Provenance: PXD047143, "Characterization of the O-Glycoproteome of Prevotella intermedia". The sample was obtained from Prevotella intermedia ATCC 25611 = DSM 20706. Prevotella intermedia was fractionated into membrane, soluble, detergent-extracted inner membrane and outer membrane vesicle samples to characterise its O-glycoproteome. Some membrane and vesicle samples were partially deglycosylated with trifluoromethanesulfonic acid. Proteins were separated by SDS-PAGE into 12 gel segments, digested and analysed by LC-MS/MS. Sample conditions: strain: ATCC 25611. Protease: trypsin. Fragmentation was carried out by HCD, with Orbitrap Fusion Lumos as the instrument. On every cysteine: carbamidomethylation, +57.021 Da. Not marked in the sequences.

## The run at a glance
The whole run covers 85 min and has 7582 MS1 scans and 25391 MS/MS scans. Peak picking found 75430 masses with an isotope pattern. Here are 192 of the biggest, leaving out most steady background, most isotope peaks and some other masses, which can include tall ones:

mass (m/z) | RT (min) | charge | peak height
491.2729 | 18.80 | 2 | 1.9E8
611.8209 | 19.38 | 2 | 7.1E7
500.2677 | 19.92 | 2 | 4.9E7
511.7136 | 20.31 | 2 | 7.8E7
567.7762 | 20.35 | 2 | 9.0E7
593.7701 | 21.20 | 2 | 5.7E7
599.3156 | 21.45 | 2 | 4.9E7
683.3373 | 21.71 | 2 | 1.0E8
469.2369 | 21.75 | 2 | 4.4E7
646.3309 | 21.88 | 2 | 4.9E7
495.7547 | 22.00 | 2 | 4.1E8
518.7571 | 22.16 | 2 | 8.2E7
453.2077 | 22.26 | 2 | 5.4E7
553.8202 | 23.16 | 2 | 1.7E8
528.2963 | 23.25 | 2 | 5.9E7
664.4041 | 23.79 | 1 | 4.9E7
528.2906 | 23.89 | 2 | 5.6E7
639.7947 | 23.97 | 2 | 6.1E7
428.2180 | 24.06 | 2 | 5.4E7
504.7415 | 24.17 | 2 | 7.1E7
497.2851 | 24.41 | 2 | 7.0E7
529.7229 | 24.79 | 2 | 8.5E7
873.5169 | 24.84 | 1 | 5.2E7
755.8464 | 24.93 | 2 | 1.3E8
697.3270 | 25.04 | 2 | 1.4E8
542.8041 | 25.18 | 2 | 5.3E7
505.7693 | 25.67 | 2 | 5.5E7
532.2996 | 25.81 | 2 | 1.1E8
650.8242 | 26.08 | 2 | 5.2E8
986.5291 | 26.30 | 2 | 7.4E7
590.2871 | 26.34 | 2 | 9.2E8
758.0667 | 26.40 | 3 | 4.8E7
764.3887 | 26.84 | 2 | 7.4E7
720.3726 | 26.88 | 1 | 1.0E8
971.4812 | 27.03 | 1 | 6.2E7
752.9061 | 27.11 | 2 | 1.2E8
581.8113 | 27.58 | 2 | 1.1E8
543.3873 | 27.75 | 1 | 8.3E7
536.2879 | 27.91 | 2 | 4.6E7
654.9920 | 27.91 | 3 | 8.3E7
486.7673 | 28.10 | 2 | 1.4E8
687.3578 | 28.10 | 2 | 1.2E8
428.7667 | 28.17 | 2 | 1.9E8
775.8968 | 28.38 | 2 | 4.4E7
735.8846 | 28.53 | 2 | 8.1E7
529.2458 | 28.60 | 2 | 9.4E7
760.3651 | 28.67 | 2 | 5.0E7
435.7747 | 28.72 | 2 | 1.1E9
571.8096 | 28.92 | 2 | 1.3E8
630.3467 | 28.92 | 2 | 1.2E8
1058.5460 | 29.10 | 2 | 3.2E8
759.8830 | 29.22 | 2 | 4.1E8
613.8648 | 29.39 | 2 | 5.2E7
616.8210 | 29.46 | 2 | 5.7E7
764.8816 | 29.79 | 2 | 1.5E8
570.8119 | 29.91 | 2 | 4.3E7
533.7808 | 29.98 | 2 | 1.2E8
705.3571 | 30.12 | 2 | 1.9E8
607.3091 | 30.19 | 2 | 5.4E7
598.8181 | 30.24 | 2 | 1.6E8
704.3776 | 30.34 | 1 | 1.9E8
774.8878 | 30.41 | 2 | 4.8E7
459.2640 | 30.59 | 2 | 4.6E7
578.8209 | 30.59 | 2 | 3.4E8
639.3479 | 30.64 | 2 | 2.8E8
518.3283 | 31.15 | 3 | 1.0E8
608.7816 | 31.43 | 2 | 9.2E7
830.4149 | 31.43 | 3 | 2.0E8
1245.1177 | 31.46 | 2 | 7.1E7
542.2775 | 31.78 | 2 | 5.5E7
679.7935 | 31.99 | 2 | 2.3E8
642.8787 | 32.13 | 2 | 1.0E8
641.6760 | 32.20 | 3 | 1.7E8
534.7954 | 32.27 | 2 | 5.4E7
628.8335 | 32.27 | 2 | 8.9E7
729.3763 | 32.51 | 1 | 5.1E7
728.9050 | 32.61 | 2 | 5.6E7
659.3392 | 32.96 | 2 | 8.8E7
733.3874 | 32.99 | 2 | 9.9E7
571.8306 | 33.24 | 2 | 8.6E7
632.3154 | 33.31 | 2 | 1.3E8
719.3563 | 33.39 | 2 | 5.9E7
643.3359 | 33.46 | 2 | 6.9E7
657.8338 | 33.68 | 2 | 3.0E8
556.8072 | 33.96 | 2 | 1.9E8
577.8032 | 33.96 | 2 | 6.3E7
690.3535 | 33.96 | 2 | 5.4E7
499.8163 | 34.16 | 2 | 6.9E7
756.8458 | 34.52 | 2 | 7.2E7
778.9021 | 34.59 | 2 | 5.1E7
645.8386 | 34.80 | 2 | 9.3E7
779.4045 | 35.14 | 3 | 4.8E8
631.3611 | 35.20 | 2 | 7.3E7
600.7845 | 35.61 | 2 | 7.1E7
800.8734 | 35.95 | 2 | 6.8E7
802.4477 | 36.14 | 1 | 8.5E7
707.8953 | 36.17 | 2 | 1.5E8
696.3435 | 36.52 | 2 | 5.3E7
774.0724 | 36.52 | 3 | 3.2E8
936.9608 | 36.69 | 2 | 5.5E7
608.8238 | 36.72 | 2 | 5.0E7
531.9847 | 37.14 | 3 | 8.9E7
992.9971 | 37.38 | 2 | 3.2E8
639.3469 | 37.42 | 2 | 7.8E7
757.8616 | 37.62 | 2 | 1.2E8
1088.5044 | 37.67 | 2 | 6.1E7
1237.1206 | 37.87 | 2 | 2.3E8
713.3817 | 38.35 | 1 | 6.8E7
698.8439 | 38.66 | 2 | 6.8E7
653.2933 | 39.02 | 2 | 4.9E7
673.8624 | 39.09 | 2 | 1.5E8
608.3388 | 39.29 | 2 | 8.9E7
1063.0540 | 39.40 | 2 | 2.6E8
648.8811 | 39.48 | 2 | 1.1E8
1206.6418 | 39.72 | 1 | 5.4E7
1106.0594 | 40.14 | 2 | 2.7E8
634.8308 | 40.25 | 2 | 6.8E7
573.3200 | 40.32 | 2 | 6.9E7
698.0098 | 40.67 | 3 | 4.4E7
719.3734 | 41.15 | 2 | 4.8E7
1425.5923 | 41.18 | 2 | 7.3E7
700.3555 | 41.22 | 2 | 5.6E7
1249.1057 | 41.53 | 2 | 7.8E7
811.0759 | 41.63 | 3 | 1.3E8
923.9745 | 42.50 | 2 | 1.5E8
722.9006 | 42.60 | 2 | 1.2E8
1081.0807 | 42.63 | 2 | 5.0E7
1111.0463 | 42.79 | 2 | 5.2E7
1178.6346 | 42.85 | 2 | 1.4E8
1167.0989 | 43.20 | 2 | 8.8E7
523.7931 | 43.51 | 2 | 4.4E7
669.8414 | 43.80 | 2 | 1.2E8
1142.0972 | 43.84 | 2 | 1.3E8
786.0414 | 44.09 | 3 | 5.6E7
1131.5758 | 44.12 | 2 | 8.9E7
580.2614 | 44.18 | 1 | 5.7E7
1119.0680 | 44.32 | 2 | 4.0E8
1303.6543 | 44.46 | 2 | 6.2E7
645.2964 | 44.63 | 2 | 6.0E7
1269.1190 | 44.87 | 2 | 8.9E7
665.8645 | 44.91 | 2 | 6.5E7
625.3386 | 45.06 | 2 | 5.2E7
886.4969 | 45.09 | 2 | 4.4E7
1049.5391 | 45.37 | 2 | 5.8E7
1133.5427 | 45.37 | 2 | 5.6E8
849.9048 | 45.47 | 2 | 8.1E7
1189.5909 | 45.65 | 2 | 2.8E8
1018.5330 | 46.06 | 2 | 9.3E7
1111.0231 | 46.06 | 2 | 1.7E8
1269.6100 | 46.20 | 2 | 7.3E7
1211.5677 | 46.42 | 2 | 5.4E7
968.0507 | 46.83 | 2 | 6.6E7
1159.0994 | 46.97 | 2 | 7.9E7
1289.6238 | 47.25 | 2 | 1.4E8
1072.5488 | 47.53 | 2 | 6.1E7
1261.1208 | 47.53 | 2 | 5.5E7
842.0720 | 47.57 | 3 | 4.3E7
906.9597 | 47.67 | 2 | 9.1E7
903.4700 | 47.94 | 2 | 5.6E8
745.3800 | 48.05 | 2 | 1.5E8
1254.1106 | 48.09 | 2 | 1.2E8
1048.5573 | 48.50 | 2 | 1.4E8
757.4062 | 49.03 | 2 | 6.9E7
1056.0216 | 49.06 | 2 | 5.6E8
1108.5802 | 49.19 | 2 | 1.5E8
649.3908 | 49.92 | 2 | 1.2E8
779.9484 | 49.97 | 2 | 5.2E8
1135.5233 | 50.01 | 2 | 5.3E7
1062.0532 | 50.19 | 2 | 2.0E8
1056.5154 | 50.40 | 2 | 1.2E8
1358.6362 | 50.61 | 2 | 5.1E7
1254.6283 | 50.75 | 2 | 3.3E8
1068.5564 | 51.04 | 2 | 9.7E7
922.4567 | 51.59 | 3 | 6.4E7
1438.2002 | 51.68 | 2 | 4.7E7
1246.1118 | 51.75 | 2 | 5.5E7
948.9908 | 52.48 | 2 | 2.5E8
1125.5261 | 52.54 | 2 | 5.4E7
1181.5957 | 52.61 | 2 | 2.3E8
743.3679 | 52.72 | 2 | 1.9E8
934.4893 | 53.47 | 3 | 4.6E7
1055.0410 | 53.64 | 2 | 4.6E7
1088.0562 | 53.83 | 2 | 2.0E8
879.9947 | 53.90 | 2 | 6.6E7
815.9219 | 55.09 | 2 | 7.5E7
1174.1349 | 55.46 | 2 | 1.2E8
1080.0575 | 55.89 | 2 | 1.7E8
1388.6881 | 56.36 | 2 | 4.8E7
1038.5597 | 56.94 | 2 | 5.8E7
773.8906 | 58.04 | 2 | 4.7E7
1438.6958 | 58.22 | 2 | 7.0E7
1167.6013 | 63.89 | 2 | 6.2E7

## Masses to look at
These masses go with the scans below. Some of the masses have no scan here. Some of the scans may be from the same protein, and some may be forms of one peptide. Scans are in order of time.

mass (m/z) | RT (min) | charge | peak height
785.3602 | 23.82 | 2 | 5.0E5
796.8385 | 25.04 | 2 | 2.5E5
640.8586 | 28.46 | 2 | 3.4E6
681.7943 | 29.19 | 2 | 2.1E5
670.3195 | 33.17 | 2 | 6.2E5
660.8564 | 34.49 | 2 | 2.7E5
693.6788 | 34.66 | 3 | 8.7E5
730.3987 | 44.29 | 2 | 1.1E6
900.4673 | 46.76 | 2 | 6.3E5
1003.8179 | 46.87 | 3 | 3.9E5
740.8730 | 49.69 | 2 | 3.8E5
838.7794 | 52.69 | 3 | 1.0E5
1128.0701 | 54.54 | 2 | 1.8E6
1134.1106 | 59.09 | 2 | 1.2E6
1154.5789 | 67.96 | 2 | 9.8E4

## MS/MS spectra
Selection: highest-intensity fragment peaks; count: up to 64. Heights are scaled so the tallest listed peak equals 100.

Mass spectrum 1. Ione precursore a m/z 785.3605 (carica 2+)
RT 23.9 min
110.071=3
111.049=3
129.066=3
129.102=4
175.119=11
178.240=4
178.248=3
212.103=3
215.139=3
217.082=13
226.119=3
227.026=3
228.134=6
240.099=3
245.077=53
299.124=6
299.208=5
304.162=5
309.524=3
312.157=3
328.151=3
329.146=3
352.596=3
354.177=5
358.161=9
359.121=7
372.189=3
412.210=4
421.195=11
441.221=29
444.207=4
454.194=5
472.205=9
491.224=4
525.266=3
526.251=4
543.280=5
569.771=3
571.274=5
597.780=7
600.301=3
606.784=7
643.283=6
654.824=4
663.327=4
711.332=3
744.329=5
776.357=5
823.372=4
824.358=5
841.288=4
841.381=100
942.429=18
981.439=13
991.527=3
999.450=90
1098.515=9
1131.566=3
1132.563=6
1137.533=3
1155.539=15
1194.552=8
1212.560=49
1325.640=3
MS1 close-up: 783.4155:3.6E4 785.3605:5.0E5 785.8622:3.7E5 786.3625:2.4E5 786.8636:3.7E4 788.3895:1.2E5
Leading candidate: DEIGGVGTPTSDHER, probability 0.99
Peak labels:
mz,ion
841.381,y7+
999.450,y9+
245.077,b2+
1212.560,y12+
441.221,y3+
942.429,y8+
1155.539,y11+
981.439,y9-H2O+
217.082,a2+
175.119,y1+
421.195,y7++
472.205,b5+
358.161,b3+
1098.515,y10+
1194.552,y12-H2O+
606.784,y12++
597.780,y12-H2O++
228.134,int(IGG)
643.283,y5+
744.329,y6+
824.358,y7-NH3+
571.274,b6+
543.280,a6+
776.357,precursor-H2O++
454.194,b5-H2O+
304.162,y2+
444.207,a5+
491.224,y9-H2O++
823.372,y7-H2O+
663.327,y13++
1137.533,y11-H2O+
1325.640,y13+
110.071,H immonium
711.332,b8-H2O+

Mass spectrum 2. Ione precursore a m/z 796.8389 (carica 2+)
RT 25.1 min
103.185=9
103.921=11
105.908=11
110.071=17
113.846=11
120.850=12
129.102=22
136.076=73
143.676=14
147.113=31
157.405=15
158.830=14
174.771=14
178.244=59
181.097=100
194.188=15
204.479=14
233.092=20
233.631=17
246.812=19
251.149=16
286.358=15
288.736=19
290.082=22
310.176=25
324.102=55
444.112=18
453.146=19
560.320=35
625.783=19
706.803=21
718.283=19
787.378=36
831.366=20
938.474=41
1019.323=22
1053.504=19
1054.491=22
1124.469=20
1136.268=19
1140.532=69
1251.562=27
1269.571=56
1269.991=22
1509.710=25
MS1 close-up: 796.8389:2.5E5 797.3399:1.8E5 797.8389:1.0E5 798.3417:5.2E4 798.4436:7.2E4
Leading candidate: YCESDGGTYHIYK, probability 0.99
Peak labels:
mz,ion
136.076,Y immonium
1140.532,y10+
1269.571,y11+
324.102,b2+
938.474,y8+
560.320,y4+
147.113,y1+
1251.562,y11-H2O+
310.176,y2+
290.082,int(CE)
129.102,y1-H2O+
453.146,b3+
1053.504,y9+
110.071,H immonium
251.149,int(HI)

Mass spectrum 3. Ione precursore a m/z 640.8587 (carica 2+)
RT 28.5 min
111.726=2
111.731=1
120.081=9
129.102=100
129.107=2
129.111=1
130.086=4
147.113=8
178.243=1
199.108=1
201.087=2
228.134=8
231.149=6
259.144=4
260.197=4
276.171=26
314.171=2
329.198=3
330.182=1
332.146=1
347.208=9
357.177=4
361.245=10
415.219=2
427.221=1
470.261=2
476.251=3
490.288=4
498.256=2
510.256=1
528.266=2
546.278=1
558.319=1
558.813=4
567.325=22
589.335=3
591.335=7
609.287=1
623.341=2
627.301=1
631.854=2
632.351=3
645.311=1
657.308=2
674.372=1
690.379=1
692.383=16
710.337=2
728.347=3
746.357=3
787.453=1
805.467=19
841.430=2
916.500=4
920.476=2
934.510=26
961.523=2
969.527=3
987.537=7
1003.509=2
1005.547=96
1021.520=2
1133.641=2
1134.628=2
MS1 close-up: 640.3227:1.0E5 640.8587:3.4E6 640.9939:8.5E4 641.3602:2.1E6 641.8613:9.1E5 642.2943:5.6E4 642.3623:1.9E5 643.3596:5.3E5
Leading candidate: FKAELTTETLK, probability 0.99
Peak labels:
mz,ion
129.102,y1-H2O+
1005.547,y9+
934.510,y8+
276.171,b2+
567.325,y10++
805.467,y7+
692.383,y6+
361.245,y3+
347.208,b3+
120.081,F immonium
147.113,y1+
591.335,y5+
987.537,y9-H2O+
490.288,y4+
558.813,y10-NH3++
260.197,y2+
259.144,b2-NH3+
916.500,y8-H2O+
130.086,y1-NH3+
476.251,b4+
589.335,b5+
329.198,b3-H2O+
632.351,precursor-NH3++
1021.520,b9+
314.171,int(AEL)
920.476,b8+
1003.509,b9-H2O+
415.219,int(AELT)
1133.641,y10+
201.087,int(AE)
631.854,precursor-H2O++
558.319,y10-H2O++
332.146,int(TTE)
674.372,y6-H2O+
330.182,b3-NH3+
787.453,y7-H2O+
690.379,b6+

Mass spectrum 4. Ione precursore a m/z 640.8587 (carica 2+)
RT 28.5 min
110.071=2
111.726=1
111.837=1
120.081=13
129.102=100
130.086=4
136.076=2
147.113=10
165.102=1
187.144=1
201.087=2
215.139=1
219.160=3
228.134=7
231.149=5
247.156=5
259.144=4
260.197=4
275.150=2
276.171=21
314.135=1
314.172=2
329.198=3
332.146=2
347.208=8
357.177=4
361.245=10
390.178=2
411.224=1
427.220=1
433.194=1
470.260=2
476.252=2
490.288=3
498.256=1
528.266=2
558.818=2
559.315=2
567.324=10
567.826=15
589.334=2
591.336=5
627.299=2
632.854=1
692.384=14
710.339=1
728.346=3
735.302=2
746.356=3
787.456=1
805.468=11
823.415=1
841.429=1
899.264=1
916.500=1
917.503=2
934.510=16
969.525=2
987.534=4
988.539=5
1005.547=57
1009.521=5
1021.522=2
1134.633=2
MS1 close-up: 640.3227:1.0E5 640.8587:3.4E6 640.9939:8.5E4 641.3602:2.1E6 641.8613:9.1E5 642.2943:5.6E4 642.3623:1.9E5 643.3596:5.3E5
The same precursor as scan 3 and at about the same time. Recurring here: that scan's y3+, y4+, y5+, y6+, y7+, y8+, y9+ and y10++.
Leading candidate: FKAELTTETLK, probability 0.99
Peak labels:
mz,ion
129.102,y1-H2O+
1005.547,y9+
276.171,b2+
934.510,y8+
692.384,y6+
120.081,F immonium
805.468,y7+
567.324,y10++
361.245,y3+
147.113,y1+
347.208,b3+
591.336,y5+
259.144,b2-NH3+
260.197,y2+
130.086,y1-NH3+
987.534,y9-H2O+
490.288,y4+
329.198,b3-H2O+
476.252,b4+
589.334,b5+
201.087,int(AE)
314.172,int(AEL)
332.146,int(TTE)
1021.522,b9+
215.139,int(LT)
187.144,int(LT-CO)
314.135,int(TTE-H2O)
916.500,y8-H2O+
433.194,int(TTET)
787.456,y7-H2O+

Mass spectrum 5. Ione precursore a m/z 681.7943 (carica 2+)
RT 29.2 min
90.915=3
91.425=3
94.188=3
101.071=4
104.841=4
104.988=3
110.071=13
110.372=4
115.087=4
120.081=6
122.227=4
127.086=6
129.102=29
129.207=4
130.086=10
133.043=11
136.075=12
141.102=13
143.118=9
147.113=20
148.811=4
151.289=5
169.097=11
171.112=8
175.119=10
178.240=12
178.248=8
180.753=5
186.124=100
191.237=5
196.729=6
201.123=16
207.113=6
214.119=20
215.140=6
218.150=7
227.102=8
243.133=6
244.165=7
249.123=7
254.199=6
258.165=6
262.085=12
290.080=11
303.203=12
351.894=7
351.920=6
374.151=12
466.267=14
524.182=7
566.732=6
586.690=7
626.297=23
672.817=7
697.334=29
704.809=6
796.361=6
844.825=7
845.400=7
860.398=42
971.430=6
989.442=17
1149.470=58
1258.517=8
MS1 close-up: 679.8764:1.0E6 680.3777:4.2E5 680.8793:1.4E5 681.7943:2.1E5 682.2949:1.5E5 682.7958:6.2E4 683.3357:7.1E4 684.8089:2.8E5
Leading candidate: NVCEYACYGVK, probability 0.99
Peak labels:
mz,ion
186.124,a2+
1149.470,y9+
860.398,y7+
697.334,y6+
129.102,y1-H2O+
626.297,y5+
214.119,b2+
147.113,y1+
989.442,y8+
466.267,y4+
374.151,b3+
303.203,y3+
262.085,int(CE-CO)
136.075,Y immonium
133.043,C(cam) immonium
290.080,int(CE)
130.086,y1-NH3+
524.182,int(CEYA)
971.430,y8-H2O+
566.732,y9-NH3++

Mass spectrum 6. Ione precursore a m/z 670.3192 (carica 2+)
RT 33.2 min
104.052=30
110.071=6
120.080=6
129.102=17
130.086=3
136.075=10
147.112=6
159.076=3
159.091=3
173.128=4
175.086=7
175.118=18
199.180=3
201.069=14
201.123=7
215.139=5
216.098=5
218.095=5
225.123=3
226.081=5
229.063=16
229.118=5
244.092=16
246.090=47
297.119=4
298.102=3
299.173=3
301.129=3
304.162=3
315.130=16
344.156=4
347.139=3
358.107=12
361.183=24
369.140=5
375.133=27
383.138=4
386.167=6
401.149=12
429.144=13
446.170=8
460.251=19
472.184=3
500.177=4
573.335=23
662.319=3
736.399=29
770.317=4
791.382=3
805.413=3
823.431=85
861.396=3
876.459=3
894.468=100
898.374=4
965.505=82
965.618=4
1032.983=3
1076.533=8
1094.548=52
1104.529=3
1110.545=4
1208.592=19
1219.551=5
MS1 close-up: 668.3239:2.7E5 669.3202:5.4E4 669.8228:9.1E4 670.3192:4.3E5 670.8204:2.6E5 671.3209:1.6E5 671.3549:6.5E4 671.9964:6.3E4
Leading candidate: MNEAASYLVGER, probability 0.99
Peak labels:
mz,ion
894.468,y8+
823.431,y7+
965.505,y9+
1094.548,y10+
246.090,b2+
104.052,M immonium
736.399,y6+
375.133,b3+
361.183,y3+
573.335,y5+
1208.592,y11+
460.251,y4+
175.118,y1+
315.130,int(NEA)
229.063,b2-NH3+
244.092,int(NE)
429.144,b4-NH3+
358.107,b3-NH3+
136.075,Y immonium
446.170,b4+
1076.533,y10-H2O+
386.167,int(NEAA)
226.081,int(NE-H2O)
218.095,a2+
216.098,int(NE-CO)
297.119,int(NEA-H2O)
500.177,b5-NH3+
344.156,y3-NH3+
805.413,y7-H2O+
876.459,y8-H2O+
304.162,y2+
159.076,int(AS)
347.139,a3+

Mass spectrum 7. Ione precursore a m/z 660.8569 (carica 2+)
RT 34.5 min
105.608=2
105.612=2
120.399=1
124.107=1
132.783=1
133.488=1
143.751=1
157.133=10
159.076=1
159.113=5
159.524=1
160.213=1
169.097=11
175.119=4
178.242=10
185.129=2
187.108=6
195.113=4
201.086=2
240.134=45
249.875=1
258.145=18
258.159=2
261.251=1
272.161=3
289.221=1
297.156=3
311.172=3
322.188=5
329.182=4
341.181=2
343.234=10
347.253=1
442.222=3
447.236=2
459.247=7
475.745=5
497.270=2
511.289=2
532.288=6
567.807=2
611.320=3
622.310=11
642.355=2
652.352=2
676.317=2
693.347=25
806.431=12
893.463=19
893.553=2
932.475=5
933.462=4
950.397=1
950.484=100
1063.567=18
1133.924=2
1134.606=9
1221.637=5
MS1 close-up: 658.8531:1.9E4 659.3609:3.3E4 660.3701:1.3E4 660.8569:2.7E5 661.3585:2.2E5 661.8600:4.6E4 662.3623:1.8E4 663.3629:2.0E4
Leading candidate: VSAIGSIAYHFR, probability 0.99
Peak labels:
mz,ion
950.484,y8+
240.134,b3-H2O+
693.347,y5+
893.463,y7+
258.145,b3+
1063.567,y9+
806.431,y6+
169.097,b2-H2O+
622.310,y4+
157.133,int(AI-CO)
1134.606,y10+
459.247,y3+
532.288,y9++
187.108,b2+
322.188,y2+
1221.637,y11+
159.113,a2+
475.745,y8++
932.475,y8-H2O+
933.462,y8-NH3+
329.182,int(SAIG)
175.119,y1+
611.320,y11++
272.161,int(SAI)
442.222,y3-NH3+
185.129,int(AI)
567.807,y10++
676.317,y5-NH3+
447.236,y7++
497.270,b6-H2O+
159.076,int(SA)

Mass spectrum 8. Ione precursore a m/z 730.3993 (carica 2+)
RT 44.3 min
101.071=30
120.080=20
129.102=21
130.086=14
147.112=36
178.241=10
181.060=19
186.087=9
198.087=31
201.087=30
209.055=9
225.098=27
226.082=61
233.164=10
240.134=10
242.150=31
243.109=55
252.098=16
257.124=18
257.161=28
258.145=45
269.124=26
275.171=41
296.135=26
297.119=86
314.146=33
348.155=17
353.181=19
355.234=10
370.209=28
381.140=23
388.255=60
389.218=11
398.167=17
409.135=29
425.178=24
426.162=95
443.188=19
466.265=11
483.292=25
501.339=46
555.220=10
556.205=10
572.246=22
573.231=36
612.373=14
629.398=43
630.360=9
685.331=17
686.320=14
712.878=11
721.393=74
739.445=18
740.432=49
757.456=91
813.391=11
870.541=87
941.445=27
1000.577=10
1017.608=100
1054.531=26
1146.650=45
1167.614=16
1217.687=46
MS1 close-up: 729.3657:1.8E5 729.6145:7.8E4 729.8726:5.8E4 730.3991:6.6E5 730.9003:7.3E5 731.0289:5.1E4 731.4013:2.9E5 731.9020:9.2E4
Leading candidate: QNAEFIQQLLQK, probability 0.99
Peak labels:
mz,ion
1017.608,y8+
426.162,b4-NH3+
757.456,y6+
870.541,y7+
297.119,b3-NH3+
721.393,precursor-H2O++
226.082,b2-NH3+
388.255,y3+
243.109,b2+
740.432,y6-NH3+
1217.687,y10+
501.339,y4+
258.145,y2-NH3+
1146.650,y9+
629.398,y5+
275.171,y2+
147.112,y1+
573.231,b5-NH3+
314.146,b3+
242.150,int(IQ)
101.071,a1+
201.087,int(AE)
257.161,y2-H2O+
370.209,int(IQQ)
941.445,b8-H2O+
225.098,b2-H2O+
296.135,b3-H2O+
1054.531,b9-H2O+
483.292,int(IQQL)
425.178,b4-H2O+
572.246,b5-H2O+
129.102,y1-H2O+
120.080,F immonium
443.188,b4+
257.124,int(QQ)
685.331,b6-H2O+
348.155,int(AEF)
1167.614,b10-H2O+
130.086,y1-NH3+
612.373,y5-NH3+
686.320,b6-NH3+
813.391,b7-H2O+
389.218,int(FIQ)
1000.577,y8-NH3+
355.234,int(QLL)
186.087,int(NA)

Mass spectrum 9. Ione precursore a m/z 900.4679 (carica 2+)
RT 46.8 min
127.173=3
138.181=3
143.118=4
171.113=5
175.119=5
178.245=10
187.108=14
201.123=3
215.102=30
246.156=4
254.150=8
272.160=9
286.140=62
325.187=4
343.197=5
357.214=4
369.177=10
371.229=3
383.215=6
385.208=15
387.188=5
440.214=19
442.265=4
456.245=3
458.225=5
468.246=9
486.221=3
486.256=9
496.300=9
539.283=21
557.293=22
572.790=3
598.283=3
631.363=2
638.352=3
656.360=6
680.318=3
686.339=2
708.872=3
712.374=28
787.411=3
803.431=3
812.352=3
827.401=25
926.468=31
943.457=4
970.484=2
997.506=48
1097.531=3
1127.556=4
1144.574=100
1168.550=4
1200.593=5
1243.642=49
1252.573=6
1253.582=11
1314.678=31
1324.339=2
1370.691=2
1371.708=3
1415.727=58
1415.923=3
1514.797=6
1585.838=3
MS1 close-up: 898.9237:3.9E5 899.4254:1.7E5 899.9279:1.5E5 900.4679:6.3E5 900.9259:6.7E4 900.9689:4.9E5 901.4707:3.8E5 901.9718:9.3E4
Leading candidate: DVAVTAVFAVDSELHAR, probability 0.99
Peak labels:
mz,ion
1144.574,y10+
286.140,b3+
1415.727,y13+
1243.642,y11+
997.506,y9+
926.468,y8+
1314.678,y12+
215.102,b2+
712.374,y6+
827.401,y7+
557.293,b6+
539.283,b6-H2O+
385.208,b4+
187.108,a2+
272.160,int(AVT)
496.300,y4+
486.256,b5+
468.246,b5-H2O+
254.150,int(AVT-H2O)
383.215,y3+
656.360,b7+
1514.797,y14+
343.197,int(AVTA)
175.119,y1+
171.113,int(VA)
246.156,y2+
1127.556,y10-NH3+
357.214,a4+
143.118,int(VA-CO)
201.123,int(VT)
1585.838,y15+
572.790,y10++
803.431,b8+
371.229,int(VAVT)
638.352,b7-H2O+

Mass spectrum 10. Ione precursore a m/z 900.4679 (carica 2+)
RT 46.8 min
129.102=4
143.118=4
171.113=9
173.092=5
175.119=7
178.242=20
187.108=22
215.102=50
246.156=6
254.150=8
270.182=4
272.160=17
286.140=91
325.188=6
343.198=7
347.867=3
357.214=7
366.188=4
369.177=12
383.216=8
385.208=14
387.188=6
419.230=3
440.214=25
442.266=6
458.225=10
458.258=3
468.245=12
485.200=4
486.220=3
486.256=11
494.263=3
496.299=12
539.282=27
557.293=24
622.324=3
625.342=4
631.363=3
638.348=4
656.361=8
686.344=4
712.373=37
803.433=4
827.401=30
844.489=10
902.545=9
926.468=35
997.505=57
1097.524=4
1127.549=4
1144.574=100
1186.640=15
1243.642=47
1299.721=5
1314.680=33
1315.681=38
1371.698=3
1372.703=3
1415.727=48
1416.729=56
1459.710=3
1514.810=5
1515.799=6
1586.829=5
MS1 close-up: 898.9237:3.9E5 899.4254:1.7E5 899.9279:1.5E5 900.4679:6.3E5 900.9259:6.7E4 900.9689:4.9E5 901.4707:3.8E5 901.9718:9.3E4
Same precursor as scan 9 and at about the same time. Recurring here: that scan's y6+, y7+, y8+, y9+, y10+, y11+, y12+ and y13+.
Leading candidate: DVAVTAVFAVDSELHAR, probability 0.99
Peak labels:
mz,ion
1144.574,y10+
286.140,b3+
997.505,y9+
1416.729,y13+ M+1
215.102,b2+
1415.727,y13+
1243.642,y11+
1315.681,y12+ M+1
712.373,y6+
926.468,y8+
1314.680,y12+
827.401,y7+
539.282,b6-H2O+
557.293,b6+
187.108,a2+
272.160,int(AVT)
385.208,b4+
496.299,y4+
468.245,b5-H2O+
486.256,b5+
171.113,int(VA)
656.361,b7+
254.150,int(AVT-H2O)
383.216,y3+
175.119,y1+
343.198,int(AVTA)
357.214,a4+
246.156,y2+
173.092,int(TA)
1127.549,y10-NH3+
366.188,y3-NH3+
143.118,int(VA-CO)
625.342,y5+
638.348,b7-H2O+
803.433,b8+
270.182,int(VAV)
622.324,y11++
419.230,int(TAVF)
458.258,a5+

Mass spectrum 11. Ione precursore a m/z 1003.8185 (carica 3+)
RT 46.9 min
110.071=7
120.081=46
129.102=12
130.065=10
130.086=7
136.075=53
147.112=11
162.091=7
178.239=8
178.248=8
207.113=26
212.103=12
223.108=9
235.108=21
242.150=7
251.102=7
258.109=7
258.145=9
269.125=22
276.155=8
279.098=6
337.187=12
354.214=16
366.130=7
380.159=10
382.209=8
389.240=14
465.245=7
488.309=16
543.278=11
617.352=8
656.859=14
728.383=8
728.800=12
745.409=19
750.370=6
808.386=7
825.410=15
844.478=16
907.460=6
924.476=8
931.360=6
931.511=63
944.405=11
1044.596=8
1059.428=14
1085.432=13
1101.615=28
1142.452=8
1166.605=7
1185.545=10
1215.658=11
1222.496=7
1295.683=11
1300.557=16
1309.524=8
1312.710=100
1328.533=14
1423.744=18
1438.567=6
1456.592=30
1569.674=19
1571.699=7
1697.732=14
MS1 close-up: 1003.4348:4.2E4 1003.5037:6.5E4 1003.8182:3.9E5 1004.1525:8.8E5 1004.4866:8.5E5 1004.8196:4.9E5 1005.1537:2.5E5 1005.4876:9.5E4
Leading candidate: FSYDGTNYHGWQIQPNGISVQEVLEK, probability 0.99
Peak labels:
mz,ion
1312.710,y12+
931.511,y8+
136.075,Y immonium
120.081,F immonium
1456.592,b12+
1101.615,y10+
207.113,a2+
269.125,int(PNG)
235.108,b2+
1569.674,b13+
745.409,y6+
1423.744,y13-NH3+
488.309,y4+
844.478,y7+
1328.533,b11+
1697.732,b14+
656.859,y12++
389.240,y3+
1085.432,b9+
212.103,int(PN)
129.102,y1-H2O+
728.800,b12++
1215.658,y11+
147.112,y1+
1295.683,y12-NH3+
380.159,b3-H2O+
258.145,y2-H2O+
223.108,int(SY-CO)
382.209,int(PNGI)
617.352,y5+
276.155,y2+
1044.596,y9+
1142.452,b10+
728.383,y6-NH3+
130.086,y1-NH3+
242.150,int(QI)
251.102,int(SY)
366.130,int(SYD)
258.109,int(QE)
110.071,H immonium
279.098,int(YD)

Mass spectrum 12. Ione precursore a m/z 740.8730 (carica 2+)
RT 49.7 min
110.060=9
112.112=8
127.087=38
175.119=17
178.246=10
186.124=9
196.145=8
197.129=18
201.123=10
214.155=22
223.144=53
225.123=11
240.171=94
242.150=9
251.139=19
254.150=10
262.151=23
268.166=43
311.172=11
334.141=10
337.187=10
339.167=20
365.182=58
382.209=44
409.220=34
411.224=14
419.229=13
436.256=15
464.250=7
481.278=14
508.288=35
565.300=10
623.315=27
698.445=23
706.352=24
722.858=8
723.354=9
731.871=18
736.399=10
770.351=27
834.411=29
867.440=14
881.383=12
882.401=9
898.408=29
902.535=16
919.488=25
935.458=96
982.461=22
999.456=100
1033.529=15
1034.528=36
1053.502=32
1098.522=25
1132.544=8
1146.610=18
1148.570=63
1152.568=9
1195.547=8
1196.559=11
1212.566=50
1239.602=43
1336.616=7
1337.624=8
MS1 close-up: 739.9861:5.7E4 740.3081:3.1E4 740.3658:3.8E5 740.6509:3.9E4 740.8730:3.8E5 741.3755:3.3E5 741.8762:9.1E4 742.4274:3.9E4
Leading candidate: QISVADMFAETIR, probability 0.90
Peak labels:
mz,ion
1239.602,y11+
1053.502,y9+
214.155,a2+
982.461,y8+
731.871,precursor-H2O++
175.119,y1+
867.440,y7+
481.278,b5-H2O+
411.224,b4-NH3+
311.172,b3-H2O+
225.123,b2-NH3+
736.399,y6+
1152.568,y10+
242.150,b2+

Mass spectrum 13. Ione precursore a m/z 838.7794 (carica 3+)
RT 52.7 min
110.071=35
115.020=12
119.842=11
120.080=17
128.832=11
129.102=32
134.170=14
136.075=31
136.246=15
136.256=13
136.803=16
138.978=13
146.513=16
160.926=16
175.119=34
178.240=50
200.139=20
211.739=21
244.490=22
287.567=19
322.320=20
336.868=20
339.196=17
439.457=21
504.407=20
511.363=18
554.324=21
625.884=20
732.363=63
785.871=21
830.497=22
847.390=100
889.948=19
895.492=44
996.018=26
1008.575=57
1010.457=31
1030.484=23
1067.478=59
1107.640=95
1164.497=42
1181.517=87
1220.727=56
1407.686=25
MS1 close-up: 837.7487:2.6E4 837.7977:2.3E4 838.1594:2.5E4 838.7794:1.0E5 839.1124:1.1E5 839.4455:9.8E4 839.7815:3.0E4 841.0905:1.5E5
Leading candidate: ITIDTTHLLVLINGYDGNEASVR, probability 0.90
Peak labels:
mz,ion
847.390,y8+
1107.640,b10+
1181.517,y11+
732.363,y7+
1067.478,y10+
1008.575,b9+
1220.727,b11+
895.492,b8+
1164.497,y11-NH3+
110.071,H immonium
175.119,y1+
136.075,Y immonium
1010.457,y9+
1407.686,y13+
554.324,b10++

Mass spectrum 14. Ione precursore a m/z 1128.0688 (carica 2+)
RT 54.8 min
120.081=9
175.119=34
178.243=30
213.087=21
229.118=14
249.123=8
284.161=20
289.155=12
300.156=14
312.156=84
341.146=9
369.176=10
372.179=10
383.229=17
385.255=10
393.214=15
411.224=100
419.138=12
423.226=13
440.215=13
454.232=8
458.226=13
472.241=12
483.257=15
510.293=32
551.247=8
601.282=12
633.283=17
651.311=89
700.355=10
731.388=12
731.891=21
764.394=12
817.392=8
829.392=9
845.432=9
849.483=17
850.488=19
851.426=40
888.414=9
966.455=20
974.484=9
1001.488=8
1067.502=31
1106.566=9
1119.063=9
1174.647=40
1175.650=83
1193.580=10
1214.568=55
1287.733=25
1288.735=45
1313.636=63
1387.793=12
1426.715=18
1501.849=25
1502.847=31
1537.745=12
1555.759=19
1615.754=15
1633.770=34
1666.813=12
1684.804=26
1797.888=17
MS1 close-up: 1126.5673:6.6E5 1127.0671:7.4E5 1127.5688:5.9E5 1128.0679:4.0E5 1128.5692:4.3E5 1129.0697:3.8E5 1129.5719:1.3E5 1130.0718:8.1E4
Leading candidate: VEASAIEEIVFTDSIPYTDR, probability 0.90
Peak labels:
mz,ion
651.311,y5+
1313.636,y11+
1214.568,y10+
851.426,y7+
175.119,y1+
1067.502,y9+
1684.804,y14+
966.455,y8+
1555.759,y13+
1426.715,y12+
1797.888,y15+
300.156,b3+
229.118,b2+
440.215,b5-H2O+
458.226,b5+
764.394,y6+
1666.813,y14-H2O+
1537.745,y13-H2O+
369.176,b4-H2O+
372.179,int(IEE)
700.355,b7+
829.392,b8+
120.081,F immonium
1119.063,precursor-H2O++

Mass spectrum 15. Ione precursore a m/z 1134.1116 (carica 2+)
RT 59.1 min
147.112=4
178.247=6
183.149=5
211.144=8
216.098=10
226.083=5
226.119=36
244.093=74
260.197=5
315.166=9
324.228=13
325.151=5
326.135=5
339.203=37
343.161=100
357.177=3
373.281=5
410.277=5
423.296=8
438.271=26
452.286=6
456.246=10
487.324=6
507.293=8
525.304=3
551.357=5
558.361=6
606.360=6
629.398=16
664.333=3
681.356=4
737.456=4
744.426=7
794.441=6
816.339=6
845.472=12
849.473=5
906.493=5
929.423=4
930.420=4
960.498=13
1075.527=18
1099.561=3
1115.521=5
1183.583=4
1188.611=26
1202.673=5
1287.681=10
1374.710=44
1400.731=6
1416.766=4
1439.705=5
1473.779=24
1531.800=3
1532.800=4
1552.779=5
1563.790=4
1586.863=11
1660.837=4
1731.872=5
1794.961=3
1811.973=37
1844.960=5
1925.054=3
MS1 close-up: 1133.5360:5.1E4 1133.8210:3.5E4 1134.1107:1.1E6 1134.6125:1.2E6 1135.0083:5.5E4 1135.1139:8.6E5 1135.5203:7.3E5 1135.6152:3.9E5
Leading candidate: NEVLPQLVSVLDDTDAANLIK, probability 0.99
Peak labels:
mz,ion
343.161,b3+
244.093,b2+
1374.710,y13+
1811.973,y17+
339.203,int(LPQ)
226.119,int(PQ)
1188.611,y11+
438.271,int(VLPQ)
1473.779,y14+
1075.527,y10+
629.398,y6+
960.498,y9+
845.472,y8+
1586.863,y15+
456.246,b4+
216.098,a2+
1287.681,y12+
315.166,a3+
211.144,int(LP)
744.426,y7+
558.361,y5+
452.286,int(LPQL)
794.441,b7+
487.324,y4+
373.281,y3+
906.493,y17++
326.135,b3-NH3+
226.083,b2-H2O+
183.149,int(LP-CO)
325.151,b3-H2O+
260.197,y2+
681.356,b6+
147.112,y1+
525.304,int(PQLVS)
1925.054,y18+
1794.961,y17-NH3+
664.333,b6-NH3+

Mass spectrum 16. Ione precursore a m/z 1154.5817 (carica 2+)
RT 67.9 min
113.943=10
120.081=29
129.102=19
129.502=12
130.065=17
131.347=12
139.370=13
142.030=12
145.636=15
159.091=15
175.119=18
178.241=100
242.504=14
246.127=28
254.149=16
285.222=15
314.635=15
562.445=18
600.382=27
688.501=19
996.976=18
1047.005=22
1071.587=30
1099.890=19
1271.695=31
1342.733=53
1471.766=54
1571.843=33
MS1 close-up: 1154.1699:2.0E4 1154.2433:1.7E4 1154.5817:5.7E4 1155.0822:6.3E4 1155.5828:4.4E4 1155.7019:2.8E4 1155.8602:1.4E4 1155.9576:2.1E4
Leading candidate: CLSETFVEATVEVAGDLLGAAR, probability 0.90
Peak labels:
mz,ion
1471.766,y15+
1342.733,y14+
1271.695,y13+
1071.587,y11+
120.081,F immonium
246.127,a2+
600.382,y6+
175.119,y1+

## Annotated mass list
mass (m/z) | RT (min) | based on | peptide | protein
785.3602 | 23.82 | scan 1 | DEIGGVGTPTSDHER | Uncharacterized protein (A0A2D3L599)
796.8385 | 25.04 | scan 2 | YCESDGGTYHIYK | Uncharacterized protein (A0A2D3L599)
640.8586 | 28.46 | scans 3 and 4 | FKAELTTETLK | Uncharacterized protein (A0A2D3L599)
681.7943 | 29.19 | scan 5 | NVCEYACYGVK | ATPase (A0AAD1BJV0)
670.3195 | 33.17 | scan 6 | MNEAASYLVGER | truA
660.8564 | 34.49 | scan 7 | VSAIGSIAYHFR | ATPase (A0AAD1BJV0)
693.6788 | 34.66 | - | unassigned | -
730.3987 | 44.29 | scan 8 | QNAEFIQQLLQK | Uncharacterized protein (A0A2D3L599)
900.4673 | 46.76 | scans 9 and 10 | DVAVTAVFAVDSELHAR | truA
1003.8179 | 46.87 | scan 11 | FSYDGTNYHGWQIQPNGISVQEVLEK | truA
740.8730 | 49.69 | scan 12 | QISVADMFAETIR | ribose-phosphate diphosphokinase (A0A2D3LKB8)
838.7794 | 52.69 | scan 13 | ITIDTTHLLVLINGYDGNEASVR | Uncharacterized protein (A0A2D3L599)
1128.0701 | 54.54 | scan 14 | VEASAIEEIVFTDSIPYTDR | ribose-phosphate diphosphokinase (A0A2D3LKB8)
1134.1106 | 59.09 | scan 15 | NEVLPQLVSVLDDTDAANLIK | ATPase (A0AAD1BJV0)
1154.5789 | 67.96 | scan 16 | CLSETFVEATVEVAGDLLGAAR | ATPase (A0AAD1BJV0)

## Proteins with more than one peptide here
- Scans 1, 2, 3, 4, 8 and 13: 5 peptides of Uncharacterized protein (CTM62_02140, A0A2D3L599). These scans cover residues 45-55, 157-171 and 174-221 of its 221 residues.
- Scans 5, 7, 15 and 16: 4 peptides of ATPase (PI172_0882, A0AAD1BJV0). These scans cover residues 80-100, 120-141, 265-275 and 277-288 of its 322 residues.
- Scans 6, 9, 10 and 11: 3 peptides of tRNA pseudouridine synthase A (truA, A0A0S3UID7). These scans cover residues 12-37, 90-106 and 142-153 of its 261 residues.
- Scans 12 and 14: 2 peptides of ribose-phosphate diphosphokinase (CTM46_06090, A0A2D3LKB8). These scans cover residues 261-280 and 286-298 of its 312 residues.